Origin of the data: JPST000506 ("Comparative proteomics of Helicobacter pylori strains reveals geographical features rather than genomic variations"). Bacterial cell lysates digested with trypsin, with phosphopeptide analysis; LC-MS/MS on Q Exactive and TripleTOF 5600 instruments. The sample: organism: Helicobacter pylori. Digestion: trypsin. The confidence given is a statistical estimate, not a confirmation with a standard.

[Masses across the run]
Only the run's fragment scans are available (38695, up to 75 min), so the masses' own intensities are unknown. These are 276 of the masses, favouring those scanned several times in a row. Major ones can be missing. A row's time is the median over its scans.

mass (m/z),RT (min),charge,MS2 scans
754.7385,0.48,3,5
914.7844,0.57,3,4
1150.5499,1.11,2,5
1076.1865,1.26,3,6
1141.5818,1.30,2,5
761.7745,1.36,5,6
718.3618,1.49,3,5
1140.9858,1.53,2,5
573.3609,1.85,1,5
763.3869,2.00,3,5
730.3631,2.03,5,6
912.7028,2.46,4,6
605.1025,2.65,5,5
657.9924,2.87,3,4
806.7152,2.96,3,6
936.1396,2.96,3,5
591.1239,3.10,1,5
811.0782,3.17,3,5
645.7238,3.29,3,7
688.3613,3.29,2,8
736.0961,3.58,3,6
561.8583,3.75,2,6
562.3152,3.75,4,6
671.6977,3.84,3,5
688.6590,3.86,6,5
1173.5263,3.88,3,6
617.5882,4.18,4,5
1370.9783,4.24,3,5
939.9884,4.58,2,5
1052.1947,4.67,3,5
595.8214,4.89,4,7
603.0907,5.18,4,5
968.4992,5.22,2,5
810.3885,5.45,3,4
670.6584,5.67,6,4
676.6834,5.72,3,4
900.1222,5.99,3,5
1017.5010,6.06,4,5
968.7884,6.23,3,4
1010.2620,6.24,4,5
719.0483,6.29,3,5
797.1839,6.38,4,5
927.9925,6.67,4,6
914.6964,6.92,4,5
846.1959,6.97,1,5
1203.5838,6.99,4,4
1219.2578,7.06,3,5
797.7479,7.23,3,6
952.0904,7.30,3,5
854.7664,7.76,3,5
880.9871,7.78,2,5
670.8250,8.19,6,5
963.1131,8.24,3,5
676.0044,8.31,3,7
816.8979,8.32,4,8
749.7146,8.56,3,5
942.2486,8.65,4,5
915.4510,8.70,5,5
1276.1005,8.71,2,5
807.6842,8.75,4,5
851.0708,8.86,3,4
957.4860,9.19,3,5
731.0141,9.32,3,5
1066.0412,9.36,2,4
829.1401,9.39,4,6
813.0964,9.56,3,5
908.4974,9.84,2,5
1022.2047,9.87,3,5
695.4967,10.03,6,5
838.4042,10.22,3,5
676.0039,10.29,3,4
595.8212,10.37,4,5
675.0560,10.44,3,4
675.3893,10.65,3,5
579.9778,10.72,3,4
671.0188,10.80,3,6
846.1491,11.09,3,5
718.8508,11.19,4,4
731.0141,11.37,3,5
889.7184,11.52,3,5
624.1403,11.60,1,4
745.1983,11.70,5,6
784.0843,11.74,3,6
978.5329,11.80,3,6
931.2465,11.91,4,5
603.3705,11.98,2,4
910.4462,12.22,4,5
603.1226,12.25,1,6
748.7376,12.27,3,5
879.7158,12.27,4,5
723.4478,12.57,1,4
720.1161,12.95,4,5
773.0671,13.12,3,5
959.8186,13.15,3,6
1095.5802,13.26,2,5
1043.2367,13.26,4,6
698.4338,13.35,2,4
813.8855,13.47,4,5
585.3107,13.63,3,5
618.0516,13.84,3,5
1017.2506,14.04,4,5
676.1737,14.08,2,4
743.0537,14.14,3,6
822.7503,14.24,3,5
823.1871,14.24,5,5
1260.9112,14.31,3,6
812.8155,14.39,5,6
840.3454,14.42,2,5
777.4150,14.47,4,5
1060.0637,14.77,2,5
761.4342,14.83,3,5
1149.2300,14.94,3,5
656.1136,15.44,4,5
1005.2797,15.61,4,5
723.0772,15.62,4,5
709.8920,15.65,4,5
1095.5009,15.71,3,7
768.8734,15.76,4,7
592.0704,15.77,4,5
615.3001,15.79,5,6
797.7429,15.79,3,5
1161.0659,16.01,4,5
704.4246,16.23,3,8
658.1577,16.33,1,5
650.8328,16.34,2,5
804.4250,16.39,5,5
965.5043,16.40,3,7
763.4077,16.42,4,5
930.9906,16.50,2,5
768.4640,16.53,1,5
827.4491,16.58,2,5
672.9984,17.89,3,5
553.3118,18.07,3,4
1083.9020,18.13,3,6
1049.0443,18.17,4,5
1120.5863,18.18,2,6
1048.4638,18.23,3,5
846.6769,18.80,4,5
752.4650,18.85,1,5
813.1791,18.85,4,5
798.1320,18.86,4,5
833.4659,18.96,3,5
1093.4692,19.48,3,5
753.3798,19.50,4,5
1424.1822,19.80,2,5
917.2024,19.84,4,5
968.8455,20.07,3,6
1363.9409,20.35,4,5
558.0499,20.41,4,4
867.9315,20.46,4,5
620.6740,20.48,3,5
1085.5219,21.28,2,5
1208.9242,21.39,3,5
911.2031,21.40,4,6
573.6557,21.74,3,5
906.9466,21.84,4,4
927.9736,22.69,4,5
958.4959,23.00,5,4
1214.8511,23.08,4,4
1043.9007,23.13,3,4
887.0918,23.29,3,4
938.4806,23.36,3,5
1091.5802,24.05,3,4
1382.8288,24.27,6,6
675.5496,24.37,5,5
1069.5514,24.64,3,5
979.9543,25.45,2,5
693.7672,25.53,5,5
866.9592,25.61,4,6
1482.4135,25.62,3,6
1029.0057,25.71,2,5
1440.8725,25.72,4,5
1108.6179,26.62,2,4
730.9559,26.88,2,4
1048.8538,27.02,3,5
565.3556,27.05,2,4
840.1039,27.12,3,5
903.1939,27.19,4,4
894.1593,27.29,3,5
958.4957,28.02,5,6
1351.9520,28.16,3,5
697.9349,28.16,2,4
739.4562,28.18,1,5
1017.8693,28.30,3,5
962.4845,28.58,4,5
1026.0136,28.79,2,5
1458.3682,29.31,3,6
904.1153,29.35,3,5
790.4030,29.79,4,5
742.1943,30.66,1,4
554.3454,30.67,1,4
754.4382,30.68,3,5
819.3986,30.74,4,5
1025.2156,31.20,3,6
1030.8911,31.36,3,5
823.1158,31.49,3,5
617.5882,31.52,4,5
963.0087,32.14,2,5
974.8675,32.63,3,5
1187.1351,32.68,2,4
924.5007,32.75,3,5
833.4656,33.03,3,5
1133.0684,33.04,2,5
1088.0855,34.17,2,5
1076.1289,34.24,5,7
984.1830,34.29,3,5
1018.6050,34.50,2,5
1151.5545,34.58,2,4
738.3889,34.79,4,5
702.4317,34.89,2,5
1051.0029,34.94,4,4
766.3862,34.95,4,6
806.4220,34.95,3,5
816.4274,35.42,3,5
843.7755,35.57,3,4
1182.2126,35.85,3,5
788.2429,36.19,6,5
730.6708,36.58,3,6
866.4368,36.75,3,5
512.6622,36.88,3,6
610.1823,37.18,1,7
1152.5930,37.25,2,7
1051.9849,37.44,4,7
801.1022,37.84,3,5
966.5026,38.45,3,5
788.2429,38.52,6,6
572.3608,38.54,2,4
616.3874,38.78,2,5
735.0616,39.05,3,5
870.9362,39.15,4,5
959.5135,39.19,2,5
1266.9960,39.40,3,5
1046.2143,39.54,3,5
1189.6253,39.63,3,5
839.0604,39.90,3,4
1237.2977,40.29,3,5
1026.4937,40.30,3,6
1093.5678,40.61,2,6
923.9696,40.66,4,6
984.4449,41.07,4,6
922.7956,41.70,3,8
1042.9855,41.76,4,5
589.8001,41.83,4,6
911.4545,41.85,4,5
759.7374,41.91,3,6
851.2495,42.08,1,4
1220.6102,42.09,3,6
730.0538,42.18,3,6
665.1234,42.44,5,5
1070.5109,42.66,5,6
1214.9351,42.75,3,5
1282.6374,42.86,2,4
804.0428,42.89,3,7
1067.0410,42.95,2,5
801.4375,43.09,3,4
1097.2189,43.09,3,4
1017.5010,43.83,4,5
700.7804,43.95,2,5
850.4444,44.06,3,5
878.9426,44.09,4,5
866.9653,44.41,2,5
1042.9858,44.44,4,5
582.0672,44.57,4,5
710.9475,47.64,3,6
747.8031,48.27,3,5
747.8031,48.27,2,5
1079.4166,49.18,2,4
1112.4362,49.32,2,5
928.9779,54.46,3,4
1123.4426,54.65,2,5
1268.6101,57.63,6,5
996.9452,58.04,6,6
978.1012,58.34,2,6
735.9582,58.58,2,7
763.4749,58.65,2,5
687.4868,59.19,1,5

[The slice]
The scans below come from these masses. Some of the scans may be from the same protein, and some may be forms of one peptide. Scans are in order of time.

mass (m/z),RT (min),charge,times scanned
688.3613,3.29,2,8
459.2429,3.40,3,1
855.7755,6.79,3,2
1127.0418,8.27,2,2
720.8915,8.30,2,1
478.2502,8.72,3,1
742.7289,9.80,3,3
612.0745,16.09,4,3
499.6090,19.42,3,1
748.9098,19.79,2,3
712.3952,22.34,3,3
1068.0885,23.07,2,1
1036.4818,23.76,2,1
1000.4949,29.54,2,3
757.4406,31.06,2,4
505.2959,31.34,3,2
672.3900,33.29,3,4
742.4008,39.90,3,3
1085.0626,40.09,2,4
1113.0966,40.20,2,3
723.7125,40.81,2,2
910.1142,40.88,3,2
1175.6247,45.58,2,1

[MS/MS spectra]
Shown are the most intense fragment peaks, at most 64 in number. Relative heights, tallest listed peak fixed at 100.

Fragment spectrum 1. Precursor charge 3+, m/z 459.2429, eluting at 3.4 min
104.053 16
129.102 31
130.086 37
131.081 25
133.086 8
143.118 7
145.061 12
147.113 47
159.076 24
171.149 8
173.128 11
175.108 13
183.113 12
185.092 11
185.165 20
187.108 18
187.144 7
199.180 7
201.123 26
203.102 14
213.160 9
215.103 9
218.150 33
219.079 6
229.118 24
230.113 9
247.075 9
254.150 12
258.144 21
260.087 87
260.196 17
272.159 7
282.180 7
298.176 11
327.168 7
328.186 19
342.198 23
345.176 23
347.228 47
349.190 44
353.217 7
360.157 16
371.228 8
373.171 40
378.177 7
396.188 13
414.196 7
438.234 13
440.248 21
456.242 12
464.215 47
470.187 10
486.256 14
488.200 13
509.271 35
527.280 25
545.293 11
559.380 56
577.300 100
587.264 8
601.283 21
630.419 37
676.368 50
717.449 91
Fragment assignments: 104.053 = M immonium, 129.102 = y1-H2O, 130.086 = y1-NH3, 145.061 = b2, 147.113 = y1, 201.123 = y2-NH3, 218.150 = y2, 260.087 = b3, 328.186 = internal IDV, 345.176 = a4, 349.190 = y3, 360.157 = internal LDM, 373.171 = b4, 464.215 = y4, 486.256 = b5, 577.300 = y5, 601.283 = b6, 676.368 = y6
Proposed sequence: SGDLIDVVLDMAK [0.99]
Likely interfering peptide: TTLSAAISAVLSLK (3+, m/z 458.95): 203.102 = b2, 260.196 = y2, 347.228 = y3, 545.293 = b6, 559.380 = y5, 630.419 = y6, 717.449 = y7

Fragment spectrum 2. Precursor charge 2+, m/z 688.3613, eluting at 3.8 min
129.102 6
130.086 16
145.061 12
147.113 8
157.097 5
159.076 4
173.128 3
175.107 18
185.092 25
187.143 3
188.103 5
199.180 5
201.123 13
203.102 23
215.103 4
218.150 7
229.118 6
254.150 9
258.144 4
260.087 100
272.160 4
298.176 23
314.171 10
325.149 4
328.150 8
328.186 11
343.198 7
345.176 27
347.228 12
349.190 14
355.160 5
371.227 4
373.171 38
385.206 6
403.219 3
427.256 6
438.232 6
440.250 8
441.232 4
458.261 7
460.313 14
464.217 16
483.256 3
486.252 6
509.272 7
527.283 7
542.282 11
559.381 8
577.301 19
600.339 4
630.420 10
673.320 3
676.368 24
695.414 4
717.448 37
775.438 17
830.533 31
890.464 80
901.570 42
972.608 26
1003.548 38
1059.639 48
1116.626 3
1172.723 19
The same neutral mass as scan 1, in a different charge state and at about the same time. The peaks in common include scan 1's b4, b5, y1, y2, y3, y4, y5 and y6.
Fragment assignments: 129.102 = y1-H2O, 130.086 = y1-NH3, 145.061 = b2, 147.113 = y1, 201.123 = y2-NH3, 215.103 = internal DV, 218.150 = y2, 229.118 = internal DL, 260.087 = b3, 314.171 = internal DVV, 328.186 = internal IDV, 345.176 = a4, 349.190 = y3, 355.160 = b4-H2O, 373.171 = b4, 427.256 = internal IDVV, 458.261 = a5, 464.217 = y4, 486.252 = b5, 577.301 = y5, 676.368 = y6, 775.438 = y7, 890.464 = y8, 1003.548 = y9, 1116.626 = y10
Proposed sequence: SGDLIDVVLDMAK [0.99]

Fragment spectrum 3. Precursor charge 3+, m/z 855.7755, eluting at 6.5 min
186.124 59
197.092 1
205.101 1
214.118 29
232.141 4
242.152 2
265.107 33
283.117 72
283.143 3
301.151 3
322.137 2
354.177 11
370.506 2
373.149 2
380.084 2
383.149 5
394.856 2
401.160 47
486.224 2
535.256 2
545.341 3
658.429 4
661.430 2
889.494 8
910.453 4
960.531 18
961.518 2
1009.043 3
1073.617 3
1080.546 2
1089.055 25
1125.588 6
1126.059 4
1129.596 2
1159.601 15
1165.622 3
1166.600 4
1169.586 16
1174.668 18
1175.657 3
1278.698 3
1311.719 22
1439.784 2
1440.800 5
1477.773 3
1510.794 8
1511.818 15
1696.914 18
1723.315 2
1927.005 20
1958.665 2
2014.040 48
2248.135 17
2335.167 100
Fragment assignments: none
Proposed sequence: M[+15.9949]RHYETMFILKPTLVEEEIK[+42.0106] [0.35]; NLSLDQKNESFNVGKSSDLQSVR [0.10]; [+42.0106]-M[+15.9949]RHYETMFILKPTLVEEEIK [0.05]

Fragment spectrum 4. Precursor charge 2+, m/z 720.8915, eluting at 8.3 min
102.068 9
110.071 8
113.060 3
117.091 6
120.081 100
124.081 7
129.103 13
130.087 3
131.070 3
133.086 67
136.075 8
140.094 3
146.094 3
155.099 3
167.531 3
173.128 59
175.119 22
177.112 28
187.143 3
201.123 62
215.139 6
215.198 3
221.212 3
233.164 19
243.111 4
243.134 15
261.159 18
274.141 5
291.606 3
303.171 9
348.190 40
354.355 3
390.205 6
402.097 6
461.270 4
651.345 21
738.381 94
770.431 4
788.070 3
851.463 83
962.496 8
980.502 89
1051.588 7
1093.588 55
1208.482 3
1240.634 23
Fragment assignments: 120.081 = F immonium, 173.128 = a2, 175.119 = y1, 201.123 = b2, 215.139 = internal LQ[+0.9840]-CO, 233.164 = internal LF-CO, 243.134 = internal LQ[+0.9840], 261.159 = internal LF, 348.190 = b3, 390.205 = internal FLQ[+0.9840], 461.270 = b4, 651.345 = y5, 738.381 = y6, 851.463 = y7, 962.496 = y8-H2O, 980.502 = y8, 1093.588 = y9
Proposed sequence: SLFLQ[+0.9840]LSSFLER [0.99]

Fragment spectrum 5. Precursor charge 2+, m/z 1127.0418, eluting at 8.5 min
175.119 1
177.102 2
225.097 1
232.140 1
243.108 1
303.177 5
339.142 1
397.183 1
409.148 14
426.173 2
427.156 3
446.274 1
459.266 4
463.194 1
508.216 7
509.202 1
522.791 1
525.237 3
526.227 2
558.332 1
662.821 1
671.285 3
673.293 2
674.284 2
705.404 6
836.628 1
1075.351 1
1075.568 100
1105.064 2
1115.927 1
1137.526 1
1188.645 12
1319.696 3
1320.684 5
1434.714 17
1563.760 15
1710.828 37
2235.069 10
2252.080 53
Fragment assignments: 175.119 = y1, 225.097 = b2-H2O, 232.140 = y2, 243.108 = b2, 303.177 = y3, 339.142 = b3-H2O, 426.173 = b4-H2O, 427.156 = b4-NH3, 459.266 = y5, 525.237 = b5-H2O, 526.227 = b5-NH3, 558.332 = y6, 673.293 = b6-NH3, 705.404 = y7, 1075.568 = y10, 1188.645 = y11, 1319.696 = y12, 1434.714 = y13, 1563.760 = y14, 1710.828 = y15
Proposed sequence: QNNSVFEDMIPSWFVGVAGR [0.99]

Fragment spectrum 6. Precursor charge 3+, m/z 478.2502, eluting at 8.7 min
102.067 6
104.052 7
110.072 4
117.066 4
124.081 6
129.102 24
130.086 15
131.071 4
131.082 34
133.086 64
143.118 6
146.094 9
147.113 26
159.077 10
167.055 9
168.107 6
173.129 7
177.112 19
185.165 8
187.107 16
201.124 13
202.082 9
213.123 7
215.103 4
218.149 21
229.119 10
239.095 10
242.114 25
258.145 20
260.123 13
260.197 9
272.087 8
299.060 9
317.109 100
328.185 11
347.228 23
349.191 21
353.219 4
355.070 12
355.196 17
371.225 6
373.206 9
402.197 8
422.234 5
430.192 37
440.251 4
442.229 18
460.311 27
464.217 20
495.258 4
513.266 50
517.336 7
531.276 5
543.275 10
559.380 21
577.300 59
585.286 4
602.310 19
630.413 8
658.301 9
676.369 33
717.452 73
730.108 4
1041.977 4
Compared with scan 2, the neutral mass is about 57.02 Da heavier. Recurring here: scan 2's y1, y2, y3, y4, y5 and y6. Moved by the same mass: scan 2's b2 to 202.082, b3 to 317.109, b4 to 430.192, b5 to 543.275.
Fragment assignments: 104.052 = M immonium, 117.066 = a1, 129.102 = y1-H2O, 130.086 = y1-NH3, 147.113 = y1, 201.124 = y2-NH3, 202.082 = b2, 218.149 = y2, 317.109 = b3, 328.185 = internal IDV, 349.191 = y3, 402.197 = a4, 430.192 = b4, 464.217 = y4, 543.275 = b5, 577.300 = y5, 658.301 = b6, 676.369 = y6
Proposed sequence: [+57.0215]-SGDLIDVVLDMAK [0.75]

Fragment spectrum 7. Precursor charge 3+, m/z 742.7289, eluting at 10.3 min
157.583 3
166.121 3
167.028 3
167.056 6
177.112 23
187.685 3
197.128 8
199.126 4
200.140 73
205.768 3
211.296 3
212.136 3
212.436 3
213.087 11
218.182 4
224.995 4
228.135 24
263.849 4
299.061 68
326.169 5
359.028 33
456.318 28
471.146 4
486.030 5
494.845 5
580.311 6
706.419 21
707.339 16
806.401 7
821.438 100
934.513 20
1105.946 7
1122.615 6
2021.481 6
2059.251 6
Fragment assignments: 197.128 = internal PV, 200.140 = a2, 213.087 = internal PD, 228.135 = b2, 326.169 = internal LPD, 456.318 = y4, 706.419 = y6, 707.339 = internal PDLSFF, 821.438 = y7, 934.513 = y8, 1122.615 = y10
Proposed sequence: NLPDLSFFVASTLN[+0.9840]SYPVLK [0.90]

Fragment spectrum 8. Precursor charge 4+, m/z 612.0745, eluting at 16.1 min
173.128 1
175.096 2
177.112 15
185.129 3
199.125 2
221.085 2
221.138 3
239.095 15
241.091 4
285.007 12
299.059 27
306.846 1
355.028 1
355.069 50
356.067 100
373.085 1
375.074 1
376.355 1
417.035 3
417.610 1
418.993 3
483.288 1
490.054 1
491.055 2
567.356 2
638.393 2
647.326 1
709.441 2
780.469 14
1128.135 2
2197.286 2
Fragment assignments: 185.129 = b2, 567.356 = y4, 638.393 = y5, 709.441 = y6, 780.469 = y7
Proposed sequence: ALEDNDDPNRIADLIAAALH[+57.0215]LK [0.35]

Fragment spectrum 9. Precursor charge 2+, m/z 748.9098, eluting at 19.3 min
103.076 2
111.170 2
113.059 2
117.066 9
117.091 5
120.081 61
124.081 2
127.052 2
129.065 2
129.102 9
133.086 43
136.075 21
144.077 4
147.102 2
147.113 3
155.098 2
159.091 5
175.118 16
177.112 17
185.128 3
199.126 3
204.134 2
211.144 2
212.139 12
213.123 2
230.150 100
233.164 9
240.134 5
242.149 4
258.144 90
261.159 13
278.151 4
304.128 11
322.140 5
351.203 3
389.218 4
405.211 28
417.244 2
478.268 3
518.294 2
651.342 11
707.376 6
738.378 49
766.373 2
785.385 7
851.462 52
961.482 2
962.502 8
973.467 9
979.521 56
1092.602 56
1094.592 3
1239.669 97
Against scan 4, this peptide measures about 56.04 Da heavier. Recurring here: that scan's y1, y5, y6 and y7.
Fragment assignments: 117.066 = a1, 120.081 = F immonium, 175.118 = y1, 230.150 = a2, 233.164 = internal LF-CO, 240.134 = b2-H2O, 242.149 = internal LQ, 258.144 = b2, 261.159 = internal LF, 304.128 = internal SSF-H2O, 322.140 = internal SSF, 389.218 = internal FLQ, 405.211 = b3, 417.244 = y3, 518.294 = b4, 651.342 = y5, 738.378 = y6, 851.462 = y7, 962.502 = y8-NH3, 979.521 = y8, 1092.602 = y9, 1239.669 = y10
Proposed sequence: [+57.0215]-SLFLQLSSFLER [0.65]

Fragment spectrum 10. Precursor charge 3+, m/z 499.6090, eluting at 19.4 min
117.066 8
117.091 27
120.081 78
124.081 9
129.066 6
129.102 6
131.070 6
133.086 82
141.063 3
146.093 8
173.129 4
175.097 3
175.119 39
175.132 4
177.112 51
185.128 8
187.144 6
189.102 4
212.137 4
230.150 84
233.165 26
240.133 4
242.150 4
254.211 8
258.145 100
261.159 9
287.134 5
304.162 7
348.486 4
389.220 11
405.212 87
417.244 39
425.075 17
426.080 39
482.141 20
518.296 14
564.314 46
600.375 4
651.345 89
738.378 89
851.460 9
Compared with scan 4, this peptide measures about 56.04 Da heavier. Recurring here: that scan's y1, y5, y6 and y7.
Fragment assignments: 117.066 = a1, 120.081 = F immonium, 175.119 = y1, 230.150 = a2, 233.165 = internal LF-CO, 240.133 = b2-H2O, 242.150 = internal LQ, 258.145 = b2, 261.159 = internal LF, 287.134 = y2-NH3, 304.162 = y2, 389.220 = internal FLQ, 405.212 = b3, 417.244 = y3, 518.296 = b4, 564.314 = y4, 651.345 = y5, 738.378 = y6, 851.460 = y7
Proposed sequence: [+57.0215]-SLFLQLSSFLER [0.75]

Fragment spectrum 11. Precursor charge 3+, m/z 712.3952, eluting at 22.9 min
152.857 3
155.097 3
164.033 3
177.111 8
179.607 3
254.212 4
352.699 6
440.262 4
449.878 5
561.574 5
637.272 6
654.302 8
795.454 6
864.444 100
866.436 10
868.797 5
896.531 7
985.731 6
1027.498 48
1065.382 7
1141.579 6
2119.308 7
Fragment assignments: 637.272 = y6-NH3, 654.302 = y6, 864.444 = y8, 1027.498 = y9
Proposed sequence: QNVVLGALSIIYPLYMGGAR [0.30]; QNVVIGALSIIYPLYMGGAR [0.30]

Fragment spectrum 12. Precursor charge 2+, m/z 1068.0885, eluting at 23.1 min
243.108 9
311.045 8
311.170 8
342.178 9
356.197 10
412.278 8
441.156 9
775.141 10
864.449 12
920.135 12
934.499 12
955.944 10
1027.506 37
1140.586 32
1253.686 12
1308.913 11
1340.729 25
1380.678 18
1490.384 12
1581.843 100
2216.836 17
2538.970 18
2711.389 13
Fragment assignments: 243.108 = b2, 342.178 = b3, 864.449 = y8, 1027.506 = y9, 1140.586 = y10, 1253.686 = y11, 1340.729 = y12, 1581.843 = y15
Proposed sequence: QNVVLGALSIIYPLYMGGAR [0.45]; QNVVIGALSIIYPLYMGGAR [0.45]

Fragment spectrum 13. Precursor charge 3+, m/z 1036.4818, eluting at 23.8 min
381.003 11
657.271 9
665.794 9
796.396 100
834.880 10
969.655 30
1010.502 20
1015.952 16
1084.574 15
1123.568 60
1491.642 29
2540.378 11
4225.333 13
Fragment assignments: 796.396 = y7, 1010.502 = y9, 1123.568 = y10, 1491.642 = b14
Proposed sequence: THADSSDSATLQNYIETM[+15.9949]LDVPFGQYGK via the M+3 peak [0.60]

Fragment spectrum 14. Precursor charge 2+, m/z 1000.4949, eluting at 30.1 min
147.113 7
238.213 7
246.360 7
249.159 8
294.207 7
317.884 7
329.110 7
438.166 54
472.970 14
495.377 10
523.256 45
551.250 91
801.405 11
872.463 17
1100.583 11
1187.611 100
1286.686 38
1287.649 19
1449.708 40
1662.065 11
Fragment assignments: 147.113 = y1, 438.166 = b3, 523.256 = a4, 551.250 = b4, 872.463 = y8, 1100.583 = y10, 1187.611 = y11, 1286.686 = y12
Proposed sequence: [-17.0265]-QYYIYVSEVAEHFAGLK [0.90]

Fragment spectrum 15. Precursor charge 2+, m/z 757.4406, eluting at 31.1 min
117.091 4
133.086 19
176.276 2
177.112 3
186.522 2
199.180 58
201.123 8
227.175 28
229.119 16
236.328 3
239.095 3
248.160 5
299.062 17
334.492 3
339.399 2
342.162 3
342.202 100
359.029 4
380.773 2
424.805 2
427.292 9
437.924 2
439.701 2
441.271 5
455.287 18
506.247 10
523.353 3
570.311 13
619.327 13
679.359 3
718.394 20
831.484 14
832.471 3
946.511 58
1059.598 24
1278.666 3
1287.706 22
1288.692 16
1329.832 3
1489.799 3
Fragment assignments: 199.180 = a2, 201.123 = internal LD-CO, 227.175 = b2, 229.119 = internal LD, 248.160 = y2, 342.202 = b3, 427.292 = a4, 441.271 = internal IDIV, 455.287 = b4, 506.247 = y4, 619.327 = y5, 718.394 = y6, 831.484 = y7, 946.511 = y8, 1059.598 = y9, 1287.706 = y11
Proposed sequence: LLDLIDIVIEETK [0.99]

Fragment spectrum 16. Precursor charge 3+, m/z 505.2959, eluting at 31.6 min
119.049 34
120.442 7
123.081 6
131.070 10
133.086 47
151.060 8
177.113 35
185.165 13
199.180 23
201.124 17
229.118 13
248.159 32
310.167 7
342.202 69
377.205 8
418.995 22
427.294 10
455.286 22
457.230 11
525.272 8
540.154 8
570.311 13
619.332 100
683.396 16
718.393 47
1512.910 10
The same neutral mass as scan 15, in a different charge state. The peaks in common include that scan's b3, b4, y2, y5 and y6.
Fragment assignments: 199.180 = a2, 201.124 = internal LD-CO, 229.118 = internal LD, 248.159 = y2, 310.167 = y5++, 342.202 = b3, 377.205 = y3, 427.294 = a4, 455.286 = b4, 457.230 = internal DLID, 619.332 = y5, 683.396 = b6, 718.393 = y6
Proposed sequence: LLDLIDIVIEETK [0.98]

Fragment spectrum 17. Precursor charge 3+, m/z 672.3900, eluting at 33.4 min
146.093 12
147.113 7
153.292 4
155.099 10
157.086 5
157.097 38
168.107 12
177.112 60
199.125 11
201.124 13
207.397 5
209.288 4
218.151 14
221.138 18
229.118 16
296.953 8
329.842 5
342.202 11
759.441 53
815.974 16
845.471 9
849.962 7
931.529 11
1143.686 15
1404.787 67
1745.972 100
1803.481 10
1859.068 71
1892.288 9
Fragment assignments: 147.113 = y1, 157.097 = b2, 201.124 = y2-NH3, 218.151 = y2, 229.118 = internal LD, 342.202 = internal LDL, 759.441 = y14++, 815.974 = y15++, 845.471 = y8, 1143.686 = y11, 1404.787 = y13, 1745.972 = y16, 1859.068 = y17
Proposed sequence: GVLDLLNFGLKNELASLAK [0.99]

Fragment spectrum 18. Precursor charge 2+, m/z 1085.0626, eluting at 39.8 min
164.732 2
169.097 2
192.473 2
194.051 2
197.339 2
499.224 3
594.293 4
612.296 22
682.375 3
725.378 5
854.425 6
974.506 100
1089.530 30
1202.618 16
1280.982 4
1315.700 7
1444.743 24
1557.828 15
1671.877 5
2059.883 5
Fragment assignments: 169.097 = internal PA, 594.293 = b7-H2O, 612.296 = b7, 725.378 = b8, 854.425 = b9, 974.506 = y8, 1089.530 = y9, 1202.618 = y10, 1315.700 = y11, 1444.743 = y12, 1557.828 = y13
Proposed sequence: GDPASALLEILDPEQNIAFR [0.90]

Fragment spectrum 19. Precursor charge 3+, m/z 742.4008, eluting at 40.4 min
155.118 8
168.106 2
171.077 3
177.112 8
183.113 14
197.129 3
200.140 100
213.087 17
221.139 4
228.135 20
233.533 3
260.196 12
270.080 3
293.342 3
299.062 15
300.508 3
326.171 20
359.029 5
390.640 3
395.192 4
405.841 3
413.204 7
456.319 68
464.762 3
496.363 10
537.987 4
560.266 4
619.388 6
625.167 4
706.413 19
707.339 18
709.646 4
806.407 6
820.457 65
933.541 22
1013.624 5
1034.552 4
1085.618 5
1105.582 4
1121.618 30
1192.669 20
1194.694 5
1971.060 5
Relative to scan 7, the neutral mass is about 0.98 Da lighter. Shared peaks include scan 7's b2, y4 and y6. Shifted by that mass: that scan's y7 to 820.457, y8 to 933.541, y10 to 1121.618.
Fragment assignments: 197.129 = internal PV, 200.140 = a2, 213.087 = internal PD, 228.135 = b2, 260.196 = y2, 326.171 = internal LPD, 413.204 = internal PDLS, 456.319 = y4, 619.388 = y5, 706.413 = y6, 707.339 = internal PDLSFF, 820.457 = y7, 933.541 = y8, 1121.618 = y10, 1192.669 = y11
Proposed sequence: NLPDLSFFVASTLNSYPVLK [0.90]

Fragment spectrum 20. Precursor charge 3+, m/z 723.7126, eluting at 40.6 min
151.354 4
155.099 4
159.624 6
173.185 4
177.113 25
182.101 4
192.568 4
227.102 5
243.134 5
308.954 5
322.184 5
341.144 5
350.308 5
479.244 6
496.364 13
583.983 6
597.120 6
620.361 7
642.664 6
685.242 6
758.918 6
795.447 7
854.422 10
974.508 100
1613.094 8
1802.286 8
Fragment assignments: 227.102 = internal PE, 243.134 = internal LE, 322.184 = y2, 341.144 = b4, 479.244 = y8-NH3++, 620.361 = y5, 854.422 = b9, 974.508 = y8
Proposed sequence: GDPASALLEILDPEQNIAFR [0.90]

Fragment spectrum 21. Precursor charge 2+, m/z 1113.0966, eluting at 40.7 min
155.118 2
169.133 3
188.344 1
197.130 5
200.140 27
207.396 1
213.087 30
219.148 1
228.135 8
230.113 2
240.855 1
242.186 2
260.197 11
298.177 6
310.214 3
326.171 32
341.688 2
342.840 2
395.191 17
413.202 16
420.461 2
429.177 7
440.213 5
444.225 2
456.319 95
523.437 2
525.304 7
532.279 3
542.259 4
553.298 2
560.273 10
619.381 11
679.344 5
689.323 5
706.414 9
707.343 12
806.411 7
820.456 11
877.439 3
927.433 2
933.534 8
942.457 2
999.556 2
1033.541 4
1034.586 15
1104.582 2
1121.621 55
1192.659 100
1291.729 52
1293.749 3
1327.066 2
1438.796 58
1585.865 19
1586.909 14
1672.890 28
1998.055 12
The same neutral mass as scan 19, at another charge and at about the same time. The peaks in common include that scan's y2, y4, y5, y6, y7, y8, y10 and y11.
Fragment assignments: 169.133 = internal PV-CO, 197.130 = internal PV, 200.140 = a2, 213.087 = internal PD, 228.135 = b2, 242.186 = y2-H2O, 260.197 = y2, 310.214 = internal PVL, 326.171 = internal LPD, 413.202 = internal PDLS, 440.213 = b4, 456.319 = y4, 525.304 = a5, 553.298 = b5, 560.273 = internal PDLSF, 619.381 = y5, 706.414 = y6, 707.343 = internal PDLSFF, 820.456 = y7, 933.534 = y8, 1033.541 = b9, 1034.586 = y9, 1104.582 = b10, 1121.621 = y10, 1192.659 = y11, 1291.729 = y12, 1438.796 = y13, 1585.865 = y14, 1672.890 = y15, 1998.055 = y18
Proposed sequence: NLPDLSFFVASTLNSYPVLK [0.99]

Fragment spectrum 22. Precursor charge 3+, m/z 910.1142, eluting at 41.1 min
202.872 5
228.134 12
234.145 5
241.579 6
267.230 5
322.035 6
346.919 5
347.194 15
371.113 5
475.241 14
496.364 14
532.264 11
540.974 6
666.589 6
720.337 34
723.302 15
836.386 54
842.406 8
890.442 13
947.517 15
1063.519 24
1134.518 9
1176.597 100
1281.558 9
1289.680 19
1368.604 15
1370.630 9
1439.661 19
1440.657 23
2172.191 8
Fragment assignments: 228.134 = internal IN, 347.194 = y3, 475.241 = b8++, 532.264 = b9++, 720.337 = y6, 723.302 = b6, 836.386 = b7, 890.442 = y8, 1063.519 = b9, 1134.518 = y10, 1176.597 = b10, 1281.558 = y11, 1289.680 = b11, 1368.604 = y12, 1439.661 = y13, 1440.657 = y13 iso1
Proposed sequence: HQAEEQIINLIASFDEGLNQMAEK [0.99]

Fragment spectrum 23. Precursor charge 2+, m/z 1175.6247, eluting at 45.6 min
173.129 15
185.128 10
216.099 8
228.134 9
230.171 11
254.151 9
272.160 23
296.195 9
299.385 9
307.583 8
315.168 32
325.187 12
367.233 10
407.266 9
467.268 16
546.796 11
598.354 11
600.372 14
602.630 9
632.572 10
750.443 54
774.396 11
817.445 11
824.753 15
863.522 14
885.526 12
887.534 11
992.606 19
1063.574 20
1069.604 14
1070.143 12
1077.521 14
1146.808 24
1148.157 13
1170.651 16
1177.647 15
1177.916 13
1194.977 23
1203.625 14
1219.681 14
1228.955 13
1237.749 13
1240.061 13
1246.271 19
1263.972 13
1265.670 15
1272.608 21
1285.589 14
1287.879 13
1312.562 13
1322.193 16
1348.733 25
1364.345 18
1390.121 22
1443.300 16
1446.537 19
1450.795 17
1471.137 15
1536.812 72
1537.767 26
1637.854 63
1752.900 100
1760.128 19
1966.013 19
Fragment assignments: 185.128 = b2, 254.151 = b3-H2O, 272.160 = b3, 315.168 = internal SLN, 367.233 = b4-H2O, 407.266 = y3, 598.354 = b6, 750.443 = y6, 863.522 = y7, 1219.681 = y10, 1348.733 = y11, 1536.812 = y13, 1637.854 = y14, 1752.900 = y15, 1966.013 = y17
Proposed sequence: AISLNVDTSTEDLQITLEFLK [0.99]

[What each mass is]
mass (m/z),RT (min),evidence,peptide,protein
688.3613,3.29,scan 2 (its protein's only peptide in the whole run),SGDLIDVVLDMAK,HP_0031 (rests on one peptide)
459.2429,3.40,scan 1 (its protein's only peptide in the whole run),SGDLIDVVLDMAK,HP_0031 (rests on one peptide)
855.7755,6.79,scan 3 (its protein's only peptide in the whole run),M[+15.9949]RHYETMFILKPTLVEEEIK[+42.0106] (only a guess),"rpsF, if the peptide is right (rests on one peptide)"
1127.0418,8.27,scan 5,QNNSVFEDMIPSWFVGVAGR,Outer membrane efflux protein (A0AAD1G2Z6)
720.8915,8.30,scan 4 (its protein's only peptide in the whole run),SLFLQ[+0.9840]LSSFLER,Neuraminyllactose-binding hemagglutinin (A0AAC8SAL5) (rests on one peptide)
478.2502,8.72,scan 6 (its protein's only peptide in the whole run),[+57.0215]-SGDLIDVVLDMAK (uncertain),"HP_0031, if the peptide is right (rests on one peptide)"
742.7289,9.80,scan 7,NLPDLSFFVASTLN[+0.9840]SYPVLK,a variant or close relative of Outer membrane efflux protein (A0AAD1G2Z6)
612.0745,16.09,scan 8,ALEDNDDPNRIADLIAAALH[+57.0215]LK (only a guess),"lon, if the peptide is right"
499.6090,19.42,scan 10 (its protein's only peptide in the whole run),[+57.0215]-SLFLQLSSFLER (uncertain),"Neuraminyllactose-binding hemagglutinin (A0AAC8SAL5), if the peptide is right (rests on one peptide)"
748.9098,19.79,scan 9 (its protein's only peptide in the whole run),[+57.0215]-SLFLQLSSFLER (uncertain),"Neuraminyllactose-binding hemagglutinin (A0AAC8SAL5), if the peptide is right (rests on one peptide)"
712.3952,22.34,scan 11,QNVVLGALSIIYPLYMGGAR (only a guess),"Outer membrane efflux protein (A0AAD1G2Z6), if the peptide is right"
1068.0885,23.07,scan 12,QNVVLGALSIIYPLYMGGAR (I or L uncertain),Outer membrane efflux protein (A0AAD1G2Z6)
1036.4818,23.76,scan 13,THADSSDSATLQNYIETM[+15.9949]LDVPFGQYGK via the M+3 peak (uncertain),"lon, if the peptide is right"
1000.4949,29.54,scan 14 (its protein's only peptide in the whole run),[-17.0265]-QYYIYVSEVAEHFAGLK,HugZ family heme oxygenase (A0AAE7TS34) (rests on one peptide)
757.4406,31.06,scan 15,LLDLIDIVIEETK,lon
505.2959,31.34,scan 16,LLDLIDIVIEETK,lon
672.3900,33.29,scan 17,GVLDLLNFGLKNELASLAK,Polyisoprenoid-binding protein (A0A1V3AAV3)
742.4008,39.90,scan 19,NLPDLSFFVASTLNSYPVLK,a variant or close relative of Outer membrane efflux protein (A0AAD1G2Z6)
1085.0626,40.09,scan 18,GDPASALLEILDPEQNIAFR,lon
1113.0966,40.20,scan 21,NLPDLSFFVASTLNSYPVLK,a variant or close relative of Outer membrane efflux protein (A0AAD1G2Z6)
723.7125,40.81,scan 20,GDPASALLEILDPEQNIAFR,lon
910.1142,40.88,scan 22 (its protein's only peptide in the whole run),HQAEEQIINLIASFDEGLNQMAEK,Uncharacterized protein (A0A6F8EWI3) (rests on one peptide)
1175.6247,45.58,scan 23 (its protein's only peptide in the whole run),AISLNVDTSTEDLQITLEFLK,ymxG (rests on one peptide)

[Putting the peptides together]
- Scans 5, 7, 12, 19 and 21: 3 peptides of Outer membrane efflux protein (HPATCC43504_00042, A0AAD1G2Z6) or of its close relatives. Scan 11 may belong here too.
- Scans 15, 16, 18 and 20: 2 peptides of Lon protease (lon, A0A6F8EKQ1). These scans cover residues 191-203 and 445-464 of its 834 residues. Scans 8 and 13 may belong here too.